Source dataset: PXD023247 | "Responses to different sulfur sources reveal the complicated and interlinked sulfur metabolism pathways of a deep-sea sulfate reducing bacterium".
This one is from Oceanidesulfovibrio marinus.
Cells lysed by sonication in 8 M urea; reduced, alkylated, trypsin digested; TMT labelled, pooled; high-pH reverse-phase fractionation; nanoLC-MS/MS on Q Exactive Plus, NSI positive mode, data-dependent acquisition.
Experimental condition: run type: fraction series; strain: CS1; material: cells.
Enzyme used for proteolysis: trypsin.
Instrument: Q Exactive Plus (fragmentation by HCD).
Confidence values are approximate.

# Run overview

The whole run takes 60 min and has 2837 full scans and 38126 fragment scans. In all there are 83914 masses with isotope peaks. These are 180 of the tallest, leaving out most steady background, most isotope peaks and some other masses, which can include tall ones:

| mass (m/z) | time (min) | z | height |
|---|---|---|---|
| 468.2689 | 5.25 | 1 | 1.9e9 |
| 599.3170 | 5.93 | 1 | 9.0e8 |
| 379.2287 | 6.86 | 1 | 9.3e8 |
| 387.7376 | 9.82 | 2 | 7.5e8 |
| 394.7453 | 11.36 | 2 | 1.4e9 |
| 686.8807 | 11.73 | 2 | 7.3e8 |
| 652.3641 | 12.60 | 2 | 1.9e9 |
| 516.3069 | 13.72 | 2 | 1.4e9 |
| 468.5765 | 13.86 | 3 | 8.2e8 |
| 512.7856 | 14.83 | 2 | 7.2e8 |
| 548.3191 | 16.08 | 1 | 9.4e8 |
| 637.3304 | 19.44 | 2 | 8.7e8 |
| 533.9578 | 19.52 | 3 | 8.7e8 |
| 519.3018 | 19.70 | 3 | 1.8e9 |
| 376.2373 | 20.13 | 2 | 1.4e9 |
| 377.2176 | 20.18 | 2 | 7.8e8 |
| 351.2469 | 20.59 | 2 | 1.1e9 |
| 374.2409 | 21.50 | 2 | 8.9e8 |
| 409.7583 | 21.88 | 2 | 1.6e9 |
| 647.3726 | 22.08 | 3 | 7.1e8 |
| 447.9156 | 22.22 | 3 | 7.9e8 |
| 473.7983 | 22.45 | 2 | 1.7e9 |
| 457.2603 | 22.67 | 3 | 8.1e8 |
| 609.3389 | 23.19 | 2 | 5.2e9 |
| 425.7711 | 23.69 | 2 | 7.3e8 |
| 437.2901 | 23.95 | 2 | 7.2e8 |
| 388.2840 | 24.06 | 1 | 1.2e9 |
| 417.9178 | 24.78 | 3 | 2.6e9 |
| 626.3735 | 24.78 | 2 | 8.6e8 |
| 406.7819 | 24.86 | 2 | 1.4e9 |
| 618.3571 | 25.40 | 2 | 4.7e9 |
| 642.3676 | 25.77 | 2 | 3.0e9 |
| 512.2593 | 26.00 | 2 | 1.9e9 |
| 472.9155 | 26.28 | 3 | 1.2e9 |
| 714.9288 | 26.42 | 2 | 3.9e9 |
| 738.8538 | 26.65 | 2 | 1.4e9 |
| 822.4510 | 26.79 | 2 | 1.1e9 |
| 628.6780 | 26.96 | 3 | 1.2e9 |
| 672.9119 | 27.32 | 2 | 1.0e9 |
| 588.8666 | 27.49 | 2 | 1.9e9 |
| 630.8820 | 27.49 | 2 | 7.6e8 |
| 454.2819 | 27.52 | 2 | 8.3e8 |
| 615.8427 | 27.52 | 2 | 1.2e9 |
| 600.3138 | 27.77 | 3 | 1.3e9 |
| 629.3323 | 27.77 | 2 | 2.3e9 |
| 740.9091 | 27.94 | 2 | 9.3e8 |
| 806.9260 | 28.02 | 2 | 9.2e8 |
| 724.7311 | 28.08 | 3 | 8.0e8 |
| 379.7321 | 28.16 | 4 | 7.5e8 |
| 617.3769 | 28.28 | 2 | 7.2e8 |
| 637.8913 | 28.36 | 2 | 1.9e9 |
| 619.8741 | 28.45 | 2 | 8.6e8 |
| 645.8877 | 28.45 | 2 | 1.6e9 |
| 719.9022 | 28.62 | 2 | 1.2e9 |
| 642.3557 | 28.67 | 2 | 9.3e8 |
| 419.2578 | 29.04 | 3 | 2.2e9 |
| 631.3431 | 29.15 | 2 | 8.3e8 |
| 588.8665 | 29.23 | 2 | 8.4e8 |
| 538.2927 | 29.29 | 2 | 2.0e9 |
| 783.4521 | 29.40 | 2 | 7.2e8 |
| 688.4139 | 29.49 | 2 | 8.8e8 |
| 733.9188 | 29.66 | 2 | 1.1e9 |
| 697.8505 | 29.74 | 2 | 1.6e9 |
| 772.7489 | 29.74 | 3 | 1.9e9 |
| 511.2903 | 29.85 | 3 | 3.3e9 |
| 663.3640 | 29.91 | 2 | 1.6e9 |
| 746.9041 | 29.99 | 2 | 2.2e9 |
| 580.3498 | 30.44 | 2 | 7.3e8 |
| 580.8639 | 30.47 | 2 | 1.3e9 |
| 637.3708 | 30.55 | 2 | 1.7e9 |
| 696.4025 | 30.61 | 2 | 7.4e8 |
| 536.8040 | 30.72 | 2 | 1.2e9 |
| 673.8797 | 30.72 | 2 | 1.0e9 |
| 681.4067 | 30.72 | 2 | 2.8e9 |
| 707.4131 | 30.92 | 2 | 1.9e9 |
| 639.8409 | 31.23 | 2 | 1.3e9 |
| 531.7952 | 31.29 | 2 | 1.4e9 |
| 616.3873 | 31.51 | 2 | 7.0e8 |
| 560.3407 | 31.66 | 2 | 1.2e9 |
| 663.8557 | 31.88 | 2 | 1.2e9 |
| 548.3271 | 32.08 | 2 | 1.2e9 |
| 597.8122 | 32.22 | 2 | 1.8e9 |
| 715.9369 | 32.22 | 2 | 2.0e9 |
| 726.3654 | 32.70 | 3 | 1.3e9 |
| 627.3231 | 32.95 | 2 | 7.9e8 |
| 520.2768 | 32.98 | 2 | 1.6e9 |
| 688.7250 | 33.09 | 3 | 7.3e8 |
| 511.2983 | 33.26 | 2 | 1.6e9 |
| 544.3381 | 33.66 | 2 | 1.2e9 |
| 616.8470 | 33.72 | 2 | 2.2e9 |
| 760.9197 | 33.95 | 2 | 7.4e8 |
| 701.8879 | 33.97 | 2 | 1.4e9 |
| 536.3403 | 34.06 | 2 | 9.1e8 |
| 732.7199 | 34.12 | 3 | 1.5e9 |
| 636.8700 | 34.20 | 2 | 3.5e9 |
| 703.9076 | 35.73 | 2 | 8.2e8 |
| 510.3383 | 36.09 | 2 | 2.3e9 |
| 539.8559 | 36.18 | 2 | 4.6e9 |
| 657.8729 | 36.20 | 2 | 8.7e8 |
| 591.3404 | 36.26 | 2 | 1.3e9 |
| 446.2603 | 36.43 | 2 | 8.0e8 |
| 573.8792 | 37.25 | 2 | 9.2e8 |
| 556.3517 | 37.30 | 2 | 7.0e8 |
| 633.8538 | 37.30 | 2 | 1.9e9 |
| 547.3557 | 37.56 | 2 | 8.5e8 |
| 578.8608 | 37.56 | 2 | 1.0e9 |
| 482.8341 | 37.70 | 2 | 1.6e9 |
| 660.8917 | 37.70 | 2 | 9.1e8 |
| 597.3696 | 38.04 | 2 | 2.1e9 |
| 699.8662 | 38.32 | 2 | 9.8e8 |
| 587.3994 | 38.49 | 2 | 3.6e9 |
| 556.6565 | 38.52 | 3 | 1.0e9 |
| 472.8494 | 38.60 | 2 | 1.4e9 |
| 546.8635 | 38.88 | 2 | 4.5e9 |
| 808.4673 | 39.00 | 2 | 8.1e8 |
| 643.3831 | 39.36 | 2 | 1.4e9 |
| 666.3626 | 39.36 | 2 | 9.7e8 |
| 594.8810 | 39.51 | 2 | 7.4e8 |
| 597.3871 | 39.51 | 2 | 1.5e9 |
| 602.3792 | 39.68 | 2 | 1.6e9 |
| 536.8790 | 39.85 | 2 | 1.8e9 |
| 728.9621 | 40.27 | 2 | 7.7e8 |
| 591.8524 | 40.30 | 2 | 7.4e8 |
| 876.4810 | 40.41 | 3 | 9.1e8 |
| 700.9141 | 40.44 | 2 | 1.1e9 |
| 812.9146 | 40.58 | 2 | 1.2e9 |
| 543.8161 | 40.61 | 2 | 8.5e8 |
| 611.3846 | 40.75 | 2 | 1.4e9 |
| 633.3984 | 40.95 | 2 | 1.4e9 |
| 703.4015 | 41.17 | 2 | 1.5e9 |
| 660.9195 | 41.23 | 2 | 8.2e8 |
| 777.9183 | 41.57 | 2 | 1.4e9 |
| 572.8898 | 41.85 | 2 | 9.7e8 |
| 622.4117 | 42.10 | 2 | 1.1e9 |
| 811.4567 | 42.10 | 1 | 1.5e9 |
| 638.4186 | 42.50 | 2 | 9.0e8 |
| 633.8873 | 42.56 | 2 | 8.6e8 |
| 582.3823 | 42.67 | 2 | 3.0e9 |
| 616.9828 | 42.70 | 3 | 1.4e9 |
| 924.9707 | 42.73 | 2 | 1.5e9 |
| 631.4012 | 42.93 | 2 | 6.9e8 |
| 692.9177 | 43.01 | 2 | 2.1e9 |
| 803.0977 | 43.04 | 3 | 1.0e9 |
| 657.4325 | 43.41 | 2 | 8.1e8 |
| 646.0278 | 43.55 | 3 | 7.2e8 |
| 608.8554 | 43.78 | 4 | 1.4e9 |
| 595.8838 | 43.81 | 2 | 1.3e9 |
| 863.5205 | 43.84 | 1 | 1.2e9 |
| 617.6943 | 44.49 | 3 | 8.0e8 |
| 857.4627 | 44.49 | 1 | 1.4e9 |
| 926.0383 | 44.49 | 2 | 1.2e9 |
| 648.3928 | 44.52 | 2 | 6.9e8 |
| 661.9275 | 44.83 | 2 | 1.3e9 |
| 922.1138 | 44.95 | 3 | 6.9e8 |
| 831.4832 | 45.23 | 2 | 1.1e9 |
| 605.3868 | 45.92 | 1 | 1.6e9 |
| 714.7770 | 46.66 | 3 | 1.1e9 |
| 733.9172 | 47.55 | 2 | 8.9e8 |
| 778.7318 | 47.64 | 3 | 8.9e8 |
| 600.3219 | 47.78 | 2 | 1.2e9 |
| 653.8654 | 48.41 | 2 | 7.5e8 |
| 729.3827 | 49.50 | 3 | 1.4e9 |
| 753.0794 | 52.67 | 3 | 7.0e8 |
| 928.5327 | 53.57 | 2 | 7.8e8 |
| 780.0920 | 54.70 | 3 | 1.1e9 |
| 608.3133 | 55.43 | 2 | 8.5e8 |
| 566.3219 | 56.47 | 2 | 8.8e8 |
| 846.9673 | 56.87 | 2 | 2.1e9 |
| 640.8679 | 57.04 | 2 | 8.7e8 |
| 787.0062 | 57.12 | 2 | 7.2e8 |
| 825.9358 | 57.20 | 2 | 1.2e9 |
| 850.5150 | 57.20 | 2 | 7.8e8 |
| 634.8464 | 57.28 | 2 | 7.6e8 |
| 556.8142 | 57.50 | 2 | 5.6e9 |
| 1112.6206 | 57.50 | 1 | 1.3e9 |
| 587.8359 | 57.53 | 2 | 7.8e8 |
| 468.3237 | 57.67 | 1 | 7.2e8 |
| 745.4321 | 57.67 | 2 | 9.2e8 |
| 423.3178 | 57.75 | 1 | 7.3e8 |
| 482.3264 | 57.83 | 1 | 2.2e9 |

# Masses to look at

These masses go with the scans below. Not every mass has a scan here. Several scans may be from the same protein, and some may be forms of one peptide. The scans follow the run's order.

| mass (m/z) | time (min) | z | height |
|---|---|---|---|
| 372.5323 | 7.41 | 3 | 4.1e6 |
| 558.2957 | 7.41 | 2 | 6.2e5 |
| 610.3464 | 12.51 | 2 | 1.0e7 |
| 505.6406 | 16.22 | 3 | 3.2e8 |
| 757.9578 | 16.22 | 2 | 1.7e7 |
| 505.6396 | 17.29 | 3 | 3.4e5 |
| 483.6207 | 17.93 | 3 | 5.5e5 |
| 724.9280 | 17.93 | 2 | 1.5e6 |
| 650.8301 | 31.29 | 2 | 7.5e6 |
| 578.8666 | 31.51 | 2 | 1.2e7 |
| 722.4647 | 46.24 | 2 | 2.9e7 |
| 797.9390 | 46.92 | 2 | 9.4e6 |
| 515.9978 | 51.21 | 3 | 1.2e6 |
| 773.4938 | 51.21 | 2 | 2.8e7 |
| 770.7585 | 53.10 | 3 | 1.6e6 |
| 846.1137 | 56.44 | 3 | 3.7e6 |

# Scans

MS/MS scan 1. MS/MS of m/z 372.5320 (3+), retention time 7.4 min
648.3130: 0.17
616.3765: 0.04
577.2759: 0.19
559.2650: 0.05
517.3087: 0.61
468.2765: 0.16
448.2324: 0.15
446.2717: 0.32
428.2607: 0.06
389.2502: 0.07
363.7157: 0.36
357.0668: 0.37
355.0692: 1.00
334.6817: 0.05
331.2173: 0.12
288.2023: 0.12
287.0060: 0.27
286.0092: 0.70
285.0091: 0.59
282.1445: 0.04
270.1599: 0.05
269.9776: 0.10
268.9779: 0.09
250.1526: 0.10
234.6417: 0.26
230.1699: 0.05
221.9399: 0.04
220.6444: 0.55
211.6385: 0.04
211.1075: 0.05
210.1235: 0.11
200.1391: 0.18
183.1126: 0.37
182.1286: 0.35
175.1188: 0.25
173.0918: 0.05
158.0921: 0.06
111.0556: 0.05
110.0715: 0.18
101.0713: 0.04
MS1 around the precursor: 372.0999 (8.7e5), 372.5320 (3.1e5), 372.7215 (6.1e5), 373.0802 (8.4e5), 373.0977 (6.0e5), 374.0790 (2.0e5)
Suggested sequence: (tmt)-THAEC(cam)LR [99%]
Identified fragments:
immonium H 110.0715
y1-NH3 158.0921
y1 175.1188
intact tag 230.1699
b2^2 234.6417
b3^2 270.1599
y2 288.2023
b1 331.2173
b4^2 334.6817
y3 448.2324
b2 468.2765
y4-H2O 559.2650
y4 577.2759
y5 648.3130

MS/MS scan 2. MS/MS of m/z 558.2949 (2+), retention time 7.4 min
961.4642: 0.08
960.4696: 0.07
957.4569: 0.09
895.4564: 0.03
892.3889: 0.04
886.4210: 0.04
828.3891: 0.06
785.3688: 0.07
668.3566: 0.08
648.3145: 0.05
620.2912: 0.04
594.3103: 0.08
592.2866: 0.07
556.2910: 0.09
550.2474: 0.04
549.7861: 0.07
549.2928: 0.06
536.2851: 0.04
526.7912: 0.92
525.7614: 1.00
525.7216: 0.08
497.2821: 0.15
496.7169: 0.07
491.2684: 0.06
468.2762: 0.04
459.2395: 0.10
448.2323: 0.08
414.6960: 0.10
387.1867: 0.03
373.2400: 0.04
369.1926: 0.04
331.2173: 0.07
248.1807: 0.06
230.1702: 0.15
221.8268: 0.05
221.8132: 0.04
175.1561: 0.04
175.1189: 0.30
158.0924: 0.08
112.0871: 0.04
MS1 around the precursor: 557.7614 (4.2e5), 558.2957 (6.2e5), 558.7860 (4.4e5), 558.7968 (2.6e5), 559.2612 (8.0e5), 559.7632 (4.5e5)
The same neutral mass as scan 1, at another charge and at about the same time. Recurring here: that scan's b1, b2, y1, y3 and y5.
Suggested sequence: (tmt)-THAEC(cam)LR [99%]
Identified fragments:
immonium R-NH3 112.0871
y1-NH3 158.0924
y1 175.1189
intact tag 230.1702
b1 331.2173
b5^2 414.6960
y3 448.2323
b2 468.2762
parent-H2O^2 549.2928
parent-NH3^2 549.7861
y5 648.3145
b4 668.3566
y6 785.3688
b5 828.3891

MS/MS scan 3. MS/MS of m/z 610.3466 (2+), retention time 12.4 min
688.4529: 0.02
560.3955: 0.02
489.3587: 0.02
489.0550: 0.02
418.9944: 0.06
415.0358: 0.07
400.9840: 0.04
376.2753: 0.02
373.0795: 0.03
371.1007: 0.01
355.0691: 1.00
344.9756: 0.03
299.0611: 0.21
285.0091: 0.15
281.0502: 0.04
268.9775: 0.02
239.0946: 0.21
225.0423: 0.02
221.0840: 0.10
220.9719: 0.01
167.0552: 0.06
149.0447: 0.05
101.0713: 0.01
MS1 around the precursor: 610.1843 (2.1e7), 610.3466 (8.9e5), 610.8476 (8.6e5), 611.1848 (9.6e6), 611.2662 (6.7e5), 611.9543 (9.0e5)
Suggested sequence: SAQSGTGAALK(tmt) [85%]
Identified fragments:
immonium Q 101.0713
y1 376.2753
y2 489.3587
y3 560.3955
y5 688.4529

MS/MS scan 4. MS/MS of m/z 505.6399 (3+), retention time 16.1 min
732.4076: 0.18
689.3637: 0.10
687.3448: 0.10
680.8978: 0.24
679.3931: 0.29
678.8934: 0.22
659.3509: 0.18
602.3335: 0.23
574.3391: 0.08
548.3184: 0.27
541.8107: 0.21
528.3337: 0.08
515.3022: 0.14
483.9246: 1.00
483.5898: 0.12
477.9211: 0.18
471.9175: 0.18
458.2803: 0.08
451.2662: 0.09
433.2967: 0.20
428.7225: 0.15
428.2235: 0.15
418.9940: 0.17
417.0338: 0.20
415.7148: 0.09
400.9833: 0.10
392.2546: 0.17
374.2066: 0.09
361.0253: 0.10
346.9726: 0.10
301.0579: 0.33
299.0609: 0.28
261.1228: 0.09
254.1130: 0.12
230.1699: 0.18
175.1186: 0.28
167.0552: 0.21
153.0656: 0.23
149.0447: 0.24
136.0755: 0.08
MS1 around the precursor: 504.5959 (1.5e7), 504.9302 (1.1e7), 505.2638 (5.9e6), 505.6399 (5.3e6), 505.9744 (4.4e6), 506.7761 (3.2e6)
Suggested sequence: (tmt)-GQIVRPSDGK(tmt) [90%]
Identified fragments:
intact tag 230.1699
b5^2 392.2546
y2 433.2967
b3 528.3337
b8^2 541.8107
y3 548.3184
y5 732.4076

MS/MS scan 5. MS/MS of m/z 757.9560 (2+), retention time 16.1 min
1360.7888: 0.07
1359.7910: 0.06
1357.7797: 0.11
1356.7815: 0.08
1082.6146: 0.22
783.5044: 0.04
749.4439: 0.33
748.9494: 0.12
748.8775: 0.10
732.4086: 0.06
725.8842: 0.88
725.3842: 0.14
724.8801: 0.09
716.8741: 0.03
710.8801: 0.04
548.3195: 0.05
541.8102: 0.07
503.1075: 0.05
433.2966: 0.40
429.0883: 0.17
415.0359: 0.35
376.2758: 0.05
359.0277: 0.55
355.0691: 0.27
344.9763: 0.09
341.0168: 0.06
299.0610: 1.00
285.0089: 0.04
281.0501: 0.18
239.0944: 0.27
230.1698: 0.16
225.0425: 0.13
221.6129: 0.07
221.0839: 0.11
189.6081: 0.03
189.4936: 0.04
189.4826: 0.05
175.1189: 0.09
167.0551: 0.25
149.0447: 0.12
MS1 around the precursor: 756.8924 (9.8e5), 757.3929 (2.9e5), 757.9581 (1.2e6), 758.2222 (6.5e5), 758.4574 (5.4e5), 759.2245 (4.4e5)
Same neutral mass as scan 4, in a different charge state and at about the same time. Recurring here: that scan's b8^2, y2, y3 and y5.
Suggested sequence: (tmt)-GQIVRPSDGK(tmt) [90%]
Identified fragments:
intact tag 230.1698
y1 376.2758
y2 433.2966
b8^2 541.8102
y3 548.3195
y5 732.4086
parent-H2O^2 748.9494
parent-NH3^2 749.4439
b5 783.5044
b8 1082.6146

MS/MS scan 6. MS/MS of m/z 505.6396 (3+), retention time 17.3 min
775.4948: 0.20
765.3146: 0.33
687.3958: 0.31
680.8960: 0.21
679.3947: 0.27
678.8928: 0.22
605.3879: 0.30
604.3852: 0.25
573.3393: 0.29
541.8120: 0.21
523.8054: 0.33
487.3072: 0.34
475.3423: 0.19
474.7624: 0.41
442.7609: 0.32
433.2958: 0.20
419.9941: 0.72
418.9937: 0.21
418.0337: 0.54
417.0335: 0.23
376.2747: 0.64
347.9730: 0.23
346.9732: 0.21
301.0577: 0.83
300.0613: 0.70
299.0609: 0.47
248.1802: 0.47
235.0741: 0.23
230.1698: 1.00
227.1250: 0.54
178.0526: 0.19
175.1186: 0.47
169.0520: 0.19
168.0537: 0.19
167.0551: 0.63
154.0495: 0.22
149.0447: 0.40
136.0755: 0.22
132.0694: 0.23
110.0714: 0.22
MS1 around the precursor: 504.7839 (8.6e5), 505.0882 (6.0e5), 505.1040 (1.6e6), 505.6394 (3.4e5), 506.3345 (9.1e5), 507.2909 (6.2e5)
Same neutral mass as scan 5, at another charge. Recurring here: scan 5's b8^2, y1 and y2.
Suggested sequence: (tmt)-GQIVRPSDGK(tmt) [60%]
Identified fragments:
intact tag 230.1698
y1 376.2747
y2 433.2958
b8^2 541.8120

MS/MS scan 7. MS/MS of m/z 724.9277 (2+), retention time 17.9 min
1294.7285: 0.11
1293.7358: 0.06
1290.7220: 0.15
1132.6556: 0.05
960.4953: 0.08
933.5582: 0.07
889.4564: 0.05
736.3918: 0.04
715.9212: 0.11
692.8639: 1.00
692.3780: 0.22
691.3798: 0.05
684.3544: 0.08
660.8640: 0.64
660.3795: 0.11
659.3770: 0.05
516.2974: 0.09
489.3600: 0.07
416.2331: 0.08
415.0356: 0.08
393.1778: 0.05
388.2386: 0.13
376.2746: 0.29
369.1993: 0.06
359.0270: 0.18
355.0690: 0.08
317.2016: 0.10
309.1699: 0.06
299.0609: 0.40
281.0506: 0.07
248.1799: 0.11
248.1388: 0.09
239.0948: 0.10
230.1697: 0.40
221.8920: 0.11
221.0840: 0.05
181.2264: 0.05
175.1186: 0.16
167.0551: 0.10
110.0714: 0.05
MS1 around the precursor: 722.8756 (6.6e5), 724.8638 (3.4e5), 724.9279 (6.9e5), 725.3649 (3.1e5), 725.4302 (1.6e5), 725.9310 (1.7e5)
Suggested sequence: (tmt)-SAQSGTGAALK(tmt) [99%]
Identified fragments:
intact tag 230.1697
b1 317.2016
y1 376.2746
b2 388.2386
y2 489.3600
b3 516.2974
parent-H2O^2 715.9212
b8 889.4564
y8 933.5582
b9 960.4953
y10 1132.6556

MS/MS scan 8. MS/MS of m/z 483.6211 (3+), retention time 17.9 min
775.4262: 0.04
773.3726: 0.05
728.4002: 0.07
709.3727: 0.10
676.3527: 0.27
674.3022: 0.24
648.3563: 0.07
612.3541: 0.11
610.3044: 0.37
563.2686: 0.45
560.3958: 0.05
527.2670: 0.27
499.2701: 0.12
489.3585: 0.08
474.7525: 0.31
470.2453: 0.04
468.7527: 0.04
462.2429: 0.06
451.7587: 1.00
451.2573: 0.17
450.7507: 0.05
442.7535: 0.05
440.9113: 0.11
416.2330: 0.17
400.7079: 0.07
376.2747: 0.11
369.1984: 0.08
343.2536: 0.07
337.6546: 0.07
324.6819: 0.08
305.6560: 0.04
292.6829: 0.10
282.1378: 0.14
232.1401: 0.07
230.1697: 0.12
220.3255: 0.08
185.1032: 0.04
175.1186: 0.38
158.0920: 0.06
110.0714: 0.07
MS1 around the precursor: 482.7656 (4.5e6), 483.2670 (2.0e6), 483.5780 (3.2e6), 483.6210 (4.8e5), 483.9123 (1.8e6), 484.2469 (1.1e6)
Against scan 3, the neutral mass is about 229.16 Da heavier. The peaks in common include that scan's y1, y2 and y3.
Suggested sequence: (tmt)-SAQSGTGAALK(tmt) [90%]
Identified fragments:
intact tag 230.1697
y1 376.2747
y2 489.3585
b3-NH3 499.2701
y3 560.3958
Further peaks fit a co-eluting peptide: (tmt)-ADM(ox)IVM(ox)GTHGR (3+, m/z 483.58): y1 175.1186, y2 232.1401, y3 369.1984, b2 416.2330, y4 470.2453, y5 527.2670, b3 563.2686, y6 674.3022, b4 676.3527, y7 773.3726, b5 775.4262

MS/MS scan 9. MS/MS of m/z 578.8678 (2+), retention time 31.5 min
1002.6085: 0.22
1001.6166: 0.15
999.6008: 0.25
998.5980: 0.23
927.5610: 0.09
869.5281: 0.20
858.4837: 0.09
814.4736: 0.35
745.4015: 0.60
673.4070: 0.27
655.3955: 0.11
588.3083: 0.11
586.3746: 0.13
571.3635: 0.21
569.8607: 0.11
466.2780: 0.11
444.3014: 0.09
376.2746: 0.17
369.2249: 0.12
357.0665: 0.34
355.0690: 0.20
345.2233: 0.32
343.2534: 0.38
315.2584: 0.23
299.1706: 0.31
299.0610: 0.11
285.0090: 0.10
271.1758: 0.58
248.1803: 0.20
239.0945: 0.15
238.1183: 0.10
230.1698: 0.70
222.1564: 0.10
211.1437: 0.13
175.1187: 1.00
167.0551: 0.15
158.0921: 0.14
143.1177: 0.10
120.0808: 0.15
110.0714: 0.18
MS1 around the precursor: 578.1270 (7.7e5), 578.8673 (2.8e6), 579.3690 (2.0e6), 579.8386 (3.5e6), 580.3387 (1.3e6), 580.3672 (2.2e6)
Suggested sequence: (tmt)-LTAASPVLR [99%]
Identified fragments:
y1-NH3 158.0921
y1 175.1187
intact tag 230.1698
y2-NH3 271.1758
a1 315.2584
b1 343.2534
b2 444.3014
parent-H2O^2 569.8607
b4 586.3746
b5-H2O 655.3955
b5 673.4070
y8 814.4736
b7 869.5281

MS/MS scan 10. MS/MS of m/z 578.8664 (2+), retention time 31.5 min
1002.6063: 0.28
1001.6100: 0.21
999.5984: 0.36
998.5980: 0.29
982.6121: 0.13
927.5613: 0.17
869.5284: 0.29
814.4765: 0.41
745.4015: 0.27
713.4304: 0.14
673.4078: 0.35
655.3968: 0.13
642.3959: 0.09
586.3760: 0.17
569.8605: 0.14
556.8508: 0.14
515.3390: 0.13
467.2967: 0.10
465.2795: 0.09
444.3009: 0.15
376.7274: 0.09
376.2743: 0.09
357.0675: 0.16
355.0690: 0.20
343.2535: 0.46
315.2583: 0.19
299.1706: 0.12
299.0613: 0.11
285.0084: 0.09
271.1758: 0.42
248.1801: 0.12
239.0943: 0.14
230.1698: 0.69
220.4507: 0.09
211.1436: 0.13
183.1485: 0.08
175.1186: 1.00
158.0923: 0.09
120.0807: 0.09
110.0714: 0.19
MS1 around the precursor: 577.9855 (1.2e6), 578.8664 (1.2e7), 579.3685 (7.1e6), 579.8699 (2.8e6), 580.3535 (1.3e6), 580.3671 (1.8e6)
Same precursor as scan 9 and at about the same time. The peaks in common include that scan's b1, b2, b4, b5, b7, y1 and y8.
Suggested sequence: (tmt)-LTAASPVLR [99%]
Identified fragments:
y1-NH3 158.0923
y1 175.1186
intact tag 230.1698
y2-NH3 271.1758
a1 315.2583
b1 343.2535
b2 444.3009
y4-NH3 467.2967
b3 515.3390
parent-H2O^2 569.8605
b4 586.3760
y6 642.3959
b5-H2O 655.3968
b5 673.4078
y7 713.4304
y8 814.4765
b7 869.5284
b8 982.6121

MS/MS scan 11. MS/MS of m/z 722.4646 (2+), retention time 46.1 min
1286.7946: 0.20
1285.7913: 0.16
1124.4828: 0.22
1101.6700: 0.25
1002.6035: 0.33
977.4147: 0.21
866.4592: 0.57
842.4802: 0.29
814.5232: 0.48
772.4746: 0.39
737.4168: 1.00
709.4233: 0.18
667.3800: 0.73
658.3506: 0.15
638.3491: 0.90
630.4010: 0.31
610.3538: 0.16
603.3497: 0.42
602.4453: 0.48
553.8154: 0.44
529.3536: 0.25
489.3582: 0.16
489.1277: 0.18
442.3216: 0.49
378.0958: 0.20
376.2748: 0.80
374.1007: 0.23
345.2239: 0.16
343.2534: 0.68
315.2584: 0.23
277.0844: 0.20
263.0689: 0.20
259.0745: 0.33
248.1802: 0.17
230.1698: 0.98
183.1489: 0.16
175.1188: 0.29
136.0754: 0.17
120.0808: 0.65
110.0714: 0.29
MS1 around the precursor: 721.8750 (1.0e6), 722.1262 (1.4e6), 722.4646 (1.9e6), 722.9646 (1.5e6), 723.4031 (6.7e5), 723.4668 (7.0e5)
Suggested sequence: (tmt)-LVSTPDLLK(tmt) [99%]
Identified fragments:
intact tag 230.1698
a1 315.2584
b1 343.2534
y1 376.2748
b2 442.3216
y2 489.3582
b3 529.3536
y3 602.4453
b4 630.4010
y5 814.5232
b6 842.4802
y7 1002.6035
y8 1101.6700

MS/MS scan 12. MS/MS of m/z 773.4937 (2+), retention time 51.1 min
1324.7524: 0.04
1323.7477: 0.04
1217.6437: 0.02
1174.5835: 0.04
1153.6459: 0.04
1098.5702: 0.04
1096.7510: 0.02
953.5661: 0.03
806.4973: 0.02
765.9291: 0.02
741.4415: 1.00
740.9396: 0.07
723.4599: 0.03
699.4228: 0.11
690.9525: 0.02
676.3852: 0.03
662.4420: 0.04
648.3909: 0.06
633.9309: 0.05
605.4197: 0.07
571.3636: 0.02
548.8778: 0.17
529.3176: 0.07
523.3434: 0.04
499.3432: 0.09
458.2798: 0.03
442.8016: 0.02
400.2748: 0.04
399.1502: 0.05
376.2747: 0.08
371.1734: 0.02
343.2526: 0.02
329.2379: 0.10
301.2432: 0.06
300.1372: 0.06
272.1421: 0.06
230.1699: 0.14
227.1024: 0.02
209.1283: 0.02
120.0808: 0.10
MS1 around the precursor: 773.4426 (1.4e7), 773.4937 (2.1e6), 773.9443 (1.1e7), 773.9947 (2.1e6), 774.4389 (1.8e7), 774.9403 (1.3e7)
Suggested sequence: (tmt)-SK(tmt)PILVIGGGF [99%]
Identified fragments:
immonium F 120.0808
intact tag 230.1699
b5^2 499.3432
b6^2 548.8778
b7^2 605.4197
b8^2 633.9309
b9^2 662.4420
b10^2 690.9525
b6 1096.7510

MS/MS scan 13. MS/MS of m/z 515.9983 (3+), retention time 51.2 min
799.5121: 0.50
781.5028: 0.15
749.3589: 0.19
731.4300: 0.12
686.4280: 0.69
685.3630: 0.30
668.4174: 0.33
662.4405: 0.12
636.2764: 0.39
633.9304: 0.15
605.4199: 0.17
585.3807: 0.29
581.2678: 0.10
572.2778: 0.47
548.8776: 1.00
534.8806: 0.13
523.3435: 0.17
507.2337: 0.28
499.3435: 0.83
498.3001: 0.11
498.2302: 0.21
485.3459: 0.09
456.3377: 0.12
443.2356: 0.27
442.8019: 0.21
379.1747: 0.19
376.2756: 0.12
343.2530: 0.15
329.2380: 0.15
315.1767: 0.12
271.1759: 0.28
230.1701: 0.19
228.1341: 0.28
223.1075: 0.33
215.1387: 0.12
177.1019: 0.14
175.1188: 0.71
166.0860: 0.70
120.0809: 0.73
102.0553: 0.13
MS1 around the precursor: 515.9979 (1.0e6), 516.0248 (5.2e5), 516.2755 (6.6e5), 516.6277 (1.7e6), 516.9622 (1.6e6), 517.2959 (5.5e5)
Same neutral mass as scan 12, in a different charge state and at about the same time. Recurring here: that scan's b5^2, b6^2, b7^2, b8^2 and b9^2.
Suggested sequence: (tmt)-SK(tmt)PILVIGGGF [99%]
Identified fragments:
immonium F 120.0809
y1 166.0860
y2 223.1075
internal IGG 228.1341
intact tag 230.1701
b4^2 442.8019
b5^2 499.3435
b6^2 548.8776
b7^2 605.4199
b8^2 633.9304
b9^2 662.4405

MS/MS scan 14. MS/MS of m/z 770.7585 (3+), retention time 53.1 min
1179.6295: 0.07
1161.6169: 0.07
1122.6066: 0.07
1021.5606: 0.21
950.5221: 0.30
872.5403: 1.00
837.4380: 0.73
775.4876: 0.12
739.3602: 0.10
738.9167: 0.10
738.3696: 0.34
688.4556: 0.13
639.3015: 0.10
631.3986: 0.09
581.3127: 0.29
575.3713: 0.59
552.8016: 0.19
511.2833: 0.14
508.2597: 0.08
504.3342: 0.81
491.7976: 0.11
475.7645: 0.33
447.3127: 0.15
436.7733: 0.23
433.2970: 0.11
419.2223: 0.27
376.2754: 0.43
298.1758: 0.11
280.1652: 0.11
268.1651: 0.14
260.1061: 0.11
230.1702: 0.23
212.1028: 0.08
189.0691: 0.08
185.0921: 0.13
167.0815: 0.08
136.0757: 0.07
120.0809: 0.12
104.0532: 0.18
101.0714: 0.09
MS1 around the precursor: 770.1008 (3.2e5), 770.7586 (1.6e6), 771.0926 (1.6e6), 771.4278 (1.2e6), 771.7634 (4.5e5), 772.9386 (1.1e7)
Suggested sequence: (tmt)-YDMVVLATGMQPSLAGAK(tmt) [99%]
Identified fragments:
immonium Q 101.0714
immonium M 104.0532
immonium Y 136.0757
internal PS-H2O 167.0815
internal PS 185.0921
internal GM 189.0691
intact tag 230.1702
internal MQ 260.1061
internal PSL-H2O 280.1652
internal PSL 298.1758
y1 376.2754
y7^2 436.7733
y2 447.3127
y8-H2O^2 491.7976
y3 504.3342
b2 508.2597
y4 575.3713
b3 639.3015
y5 688.4556
b4 738.3696
y6 775.4876
b5 837.4380
y7 872.5403
b6 950.5221
b7 1021.5606
b8 1122.6066
b9-H2O 1161.6169
b9 1179.6295

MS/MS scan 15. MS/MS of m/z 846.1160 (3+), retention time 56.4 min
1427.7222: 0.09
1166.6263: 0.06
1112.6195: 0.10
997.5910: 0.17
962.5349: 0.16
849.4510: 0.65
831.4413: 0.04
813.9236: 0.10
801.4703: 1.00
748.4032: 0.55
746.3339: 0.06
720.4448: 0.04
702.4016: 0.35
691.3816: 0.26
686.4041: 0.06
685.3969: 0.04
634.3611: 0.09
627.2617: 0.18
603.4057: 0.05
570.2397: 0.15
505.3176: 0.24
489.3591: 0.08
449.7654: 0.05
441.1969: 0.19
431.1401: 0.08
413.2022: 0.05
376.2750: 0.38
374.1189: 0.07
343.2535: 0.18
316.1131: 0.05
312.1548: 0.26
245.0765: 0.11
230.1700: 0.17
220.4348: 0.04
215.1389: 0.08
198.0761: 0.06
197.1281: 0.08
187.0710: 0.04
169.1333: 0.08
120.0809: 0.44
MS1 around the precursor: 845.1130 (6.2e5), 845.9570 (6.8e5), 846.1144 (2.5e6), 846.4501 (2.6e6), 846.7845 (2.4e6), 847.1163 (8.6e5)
Suggested sequence: (tmt)-LPFDVPVDEEGFITGGEEK(tmt) [99%]
Identified fragments:
immonium F 120.0809
internal VP-CO 169.1333
internal EG 187.0710
internal VP 197.1281
internal IT 215.1389
intact tag 230.1700
internal DE 245.0765
internal DVP 312.1548
internal EEG 316.1131
b1 343.2535
internal DEE 374.1189
y1 376.2750
internal DEEG 431.1401
internal PVDE 441.1969
y2 505.3176
internal PVDEE 570.2397
internal PVDEEG 627.2617
y3 634.3611
y4 691.3816
b4 702.4016
y5 748.4032
b5 801.4703
y6-H2O 831.4413
y6 849.4510
y7 962.5349
b7 997.5910
b8 1112.6195
y9 1166.6263
b11 1427.7222

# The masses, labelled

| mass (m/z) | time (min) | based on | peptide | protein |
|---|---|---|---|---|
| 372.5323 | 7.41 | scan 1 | (tmt)-THAEC(cam)LR | Glycosyltransferase family 4 protein (A0ABX6NKX4) |
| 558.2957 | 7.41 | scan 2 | (tmt)-THAEC(cam)LR | Glycosyltransferase family 4 protein (A0ABX6NKX4) |
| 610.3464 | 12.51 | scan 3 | SAQSGTGAALK(tmt) | CoB--CoM heterodisulfide reductase iron-sulfur subunit A family protein (A0A6P1ZKR0) |
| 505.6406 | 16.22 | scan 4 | (tmt)-GQIVRPSDGK(tmt) | CoB--CoM heterodisulfide reductase iron-sulfur subunit A family protein (A0A6P1ZKR0) |
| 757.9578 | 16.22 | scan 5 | (tmt)-GQIVRPSDGK(tmt) | CoB--CoM heterodisulfide reductase iron-sulfur subunit A family protein (A0A6P1ZKR0) |
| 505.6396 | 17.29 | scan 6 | (tmt)-GQIVRPSDGK(tmt) (uncertain) | CoB--CoM heterodisulfide reductase iron-sulfur subunit A family protein (A0A6P1ZKR0), if the peptide is right |
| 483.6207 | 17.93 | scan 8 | (tmt)-SAQSGTGAALK(tmt) | CoB--CoM heterodisulfide reductase iron-sulfur subunit A family protein (A0A6P1ZKR0) |
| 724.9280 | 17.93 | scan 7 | (tmt)-SAQSGTGAALK(tmt) | CoB--CoM heterodisulfide reductase iron-sulfur subunit A family protein (A0A6P1ZKR0) |
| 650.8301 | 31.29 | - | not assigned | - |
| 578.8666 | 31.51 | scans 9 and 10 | (tmt)-LTAASPVLR | Aldehyde ferredoxin oxidoreductase (A0ABX6NFT8) |
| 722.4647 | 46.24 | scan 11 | (tmt)-LVSTPDLLK(tmt) | Glycosyltransferase family 4 protein (A0ABX6NKX4) |
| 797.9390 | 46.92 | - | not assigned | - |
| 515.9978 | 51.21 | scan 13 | (tmt)-SK(tmt)PILVIGGGF | CoB--CoM heterodisulfide reductase iron-sulfur subunit A family protein (A0A6P1ZKR0) |
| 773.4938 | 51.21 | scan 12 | (tmt)-SK(tmt)PILVIGGGF | CoB--CoM heterodisulfide reductase iron-sulfur subunit A family protein (A0A6P1ZKR0) |
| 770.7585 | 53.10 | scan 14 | (tmt)-YDMVVLATGMQPSLAGAK(tmt) | CoB--CoM heterodisulfide reductase iron-sulfur subunit A family protein (A0A6P1ZKR0) |
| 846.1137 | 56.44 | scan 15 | (tmt)-LPFDVPVDEEGFITGGEEK(tmt) | CoB--CoM heterodisulfide reductase iron-sulfur subunit A family protein (A0A6P1ZKR0) |

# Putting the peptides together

- Scans 1, 2 and 11: 2 peptides of Glycosyltransferase family 4 protein (E8L03_15710, A0ABX6NKX4). These scans cover residues 126-134 and 204-210 of its 318 residues.
- Scans 3, 4, 5, 7, 8, 12, 13, 14 and 15: 5 peptides of CoB--CoM heterodisulfide reductase iron-sulfur subunit A family protein (DQK91_00235, A0A6P1ZKR0). These scans cover residues 2-12, 224-233, 340-376 and 393-403 of its 411 residues. Scan 6 may belong here too.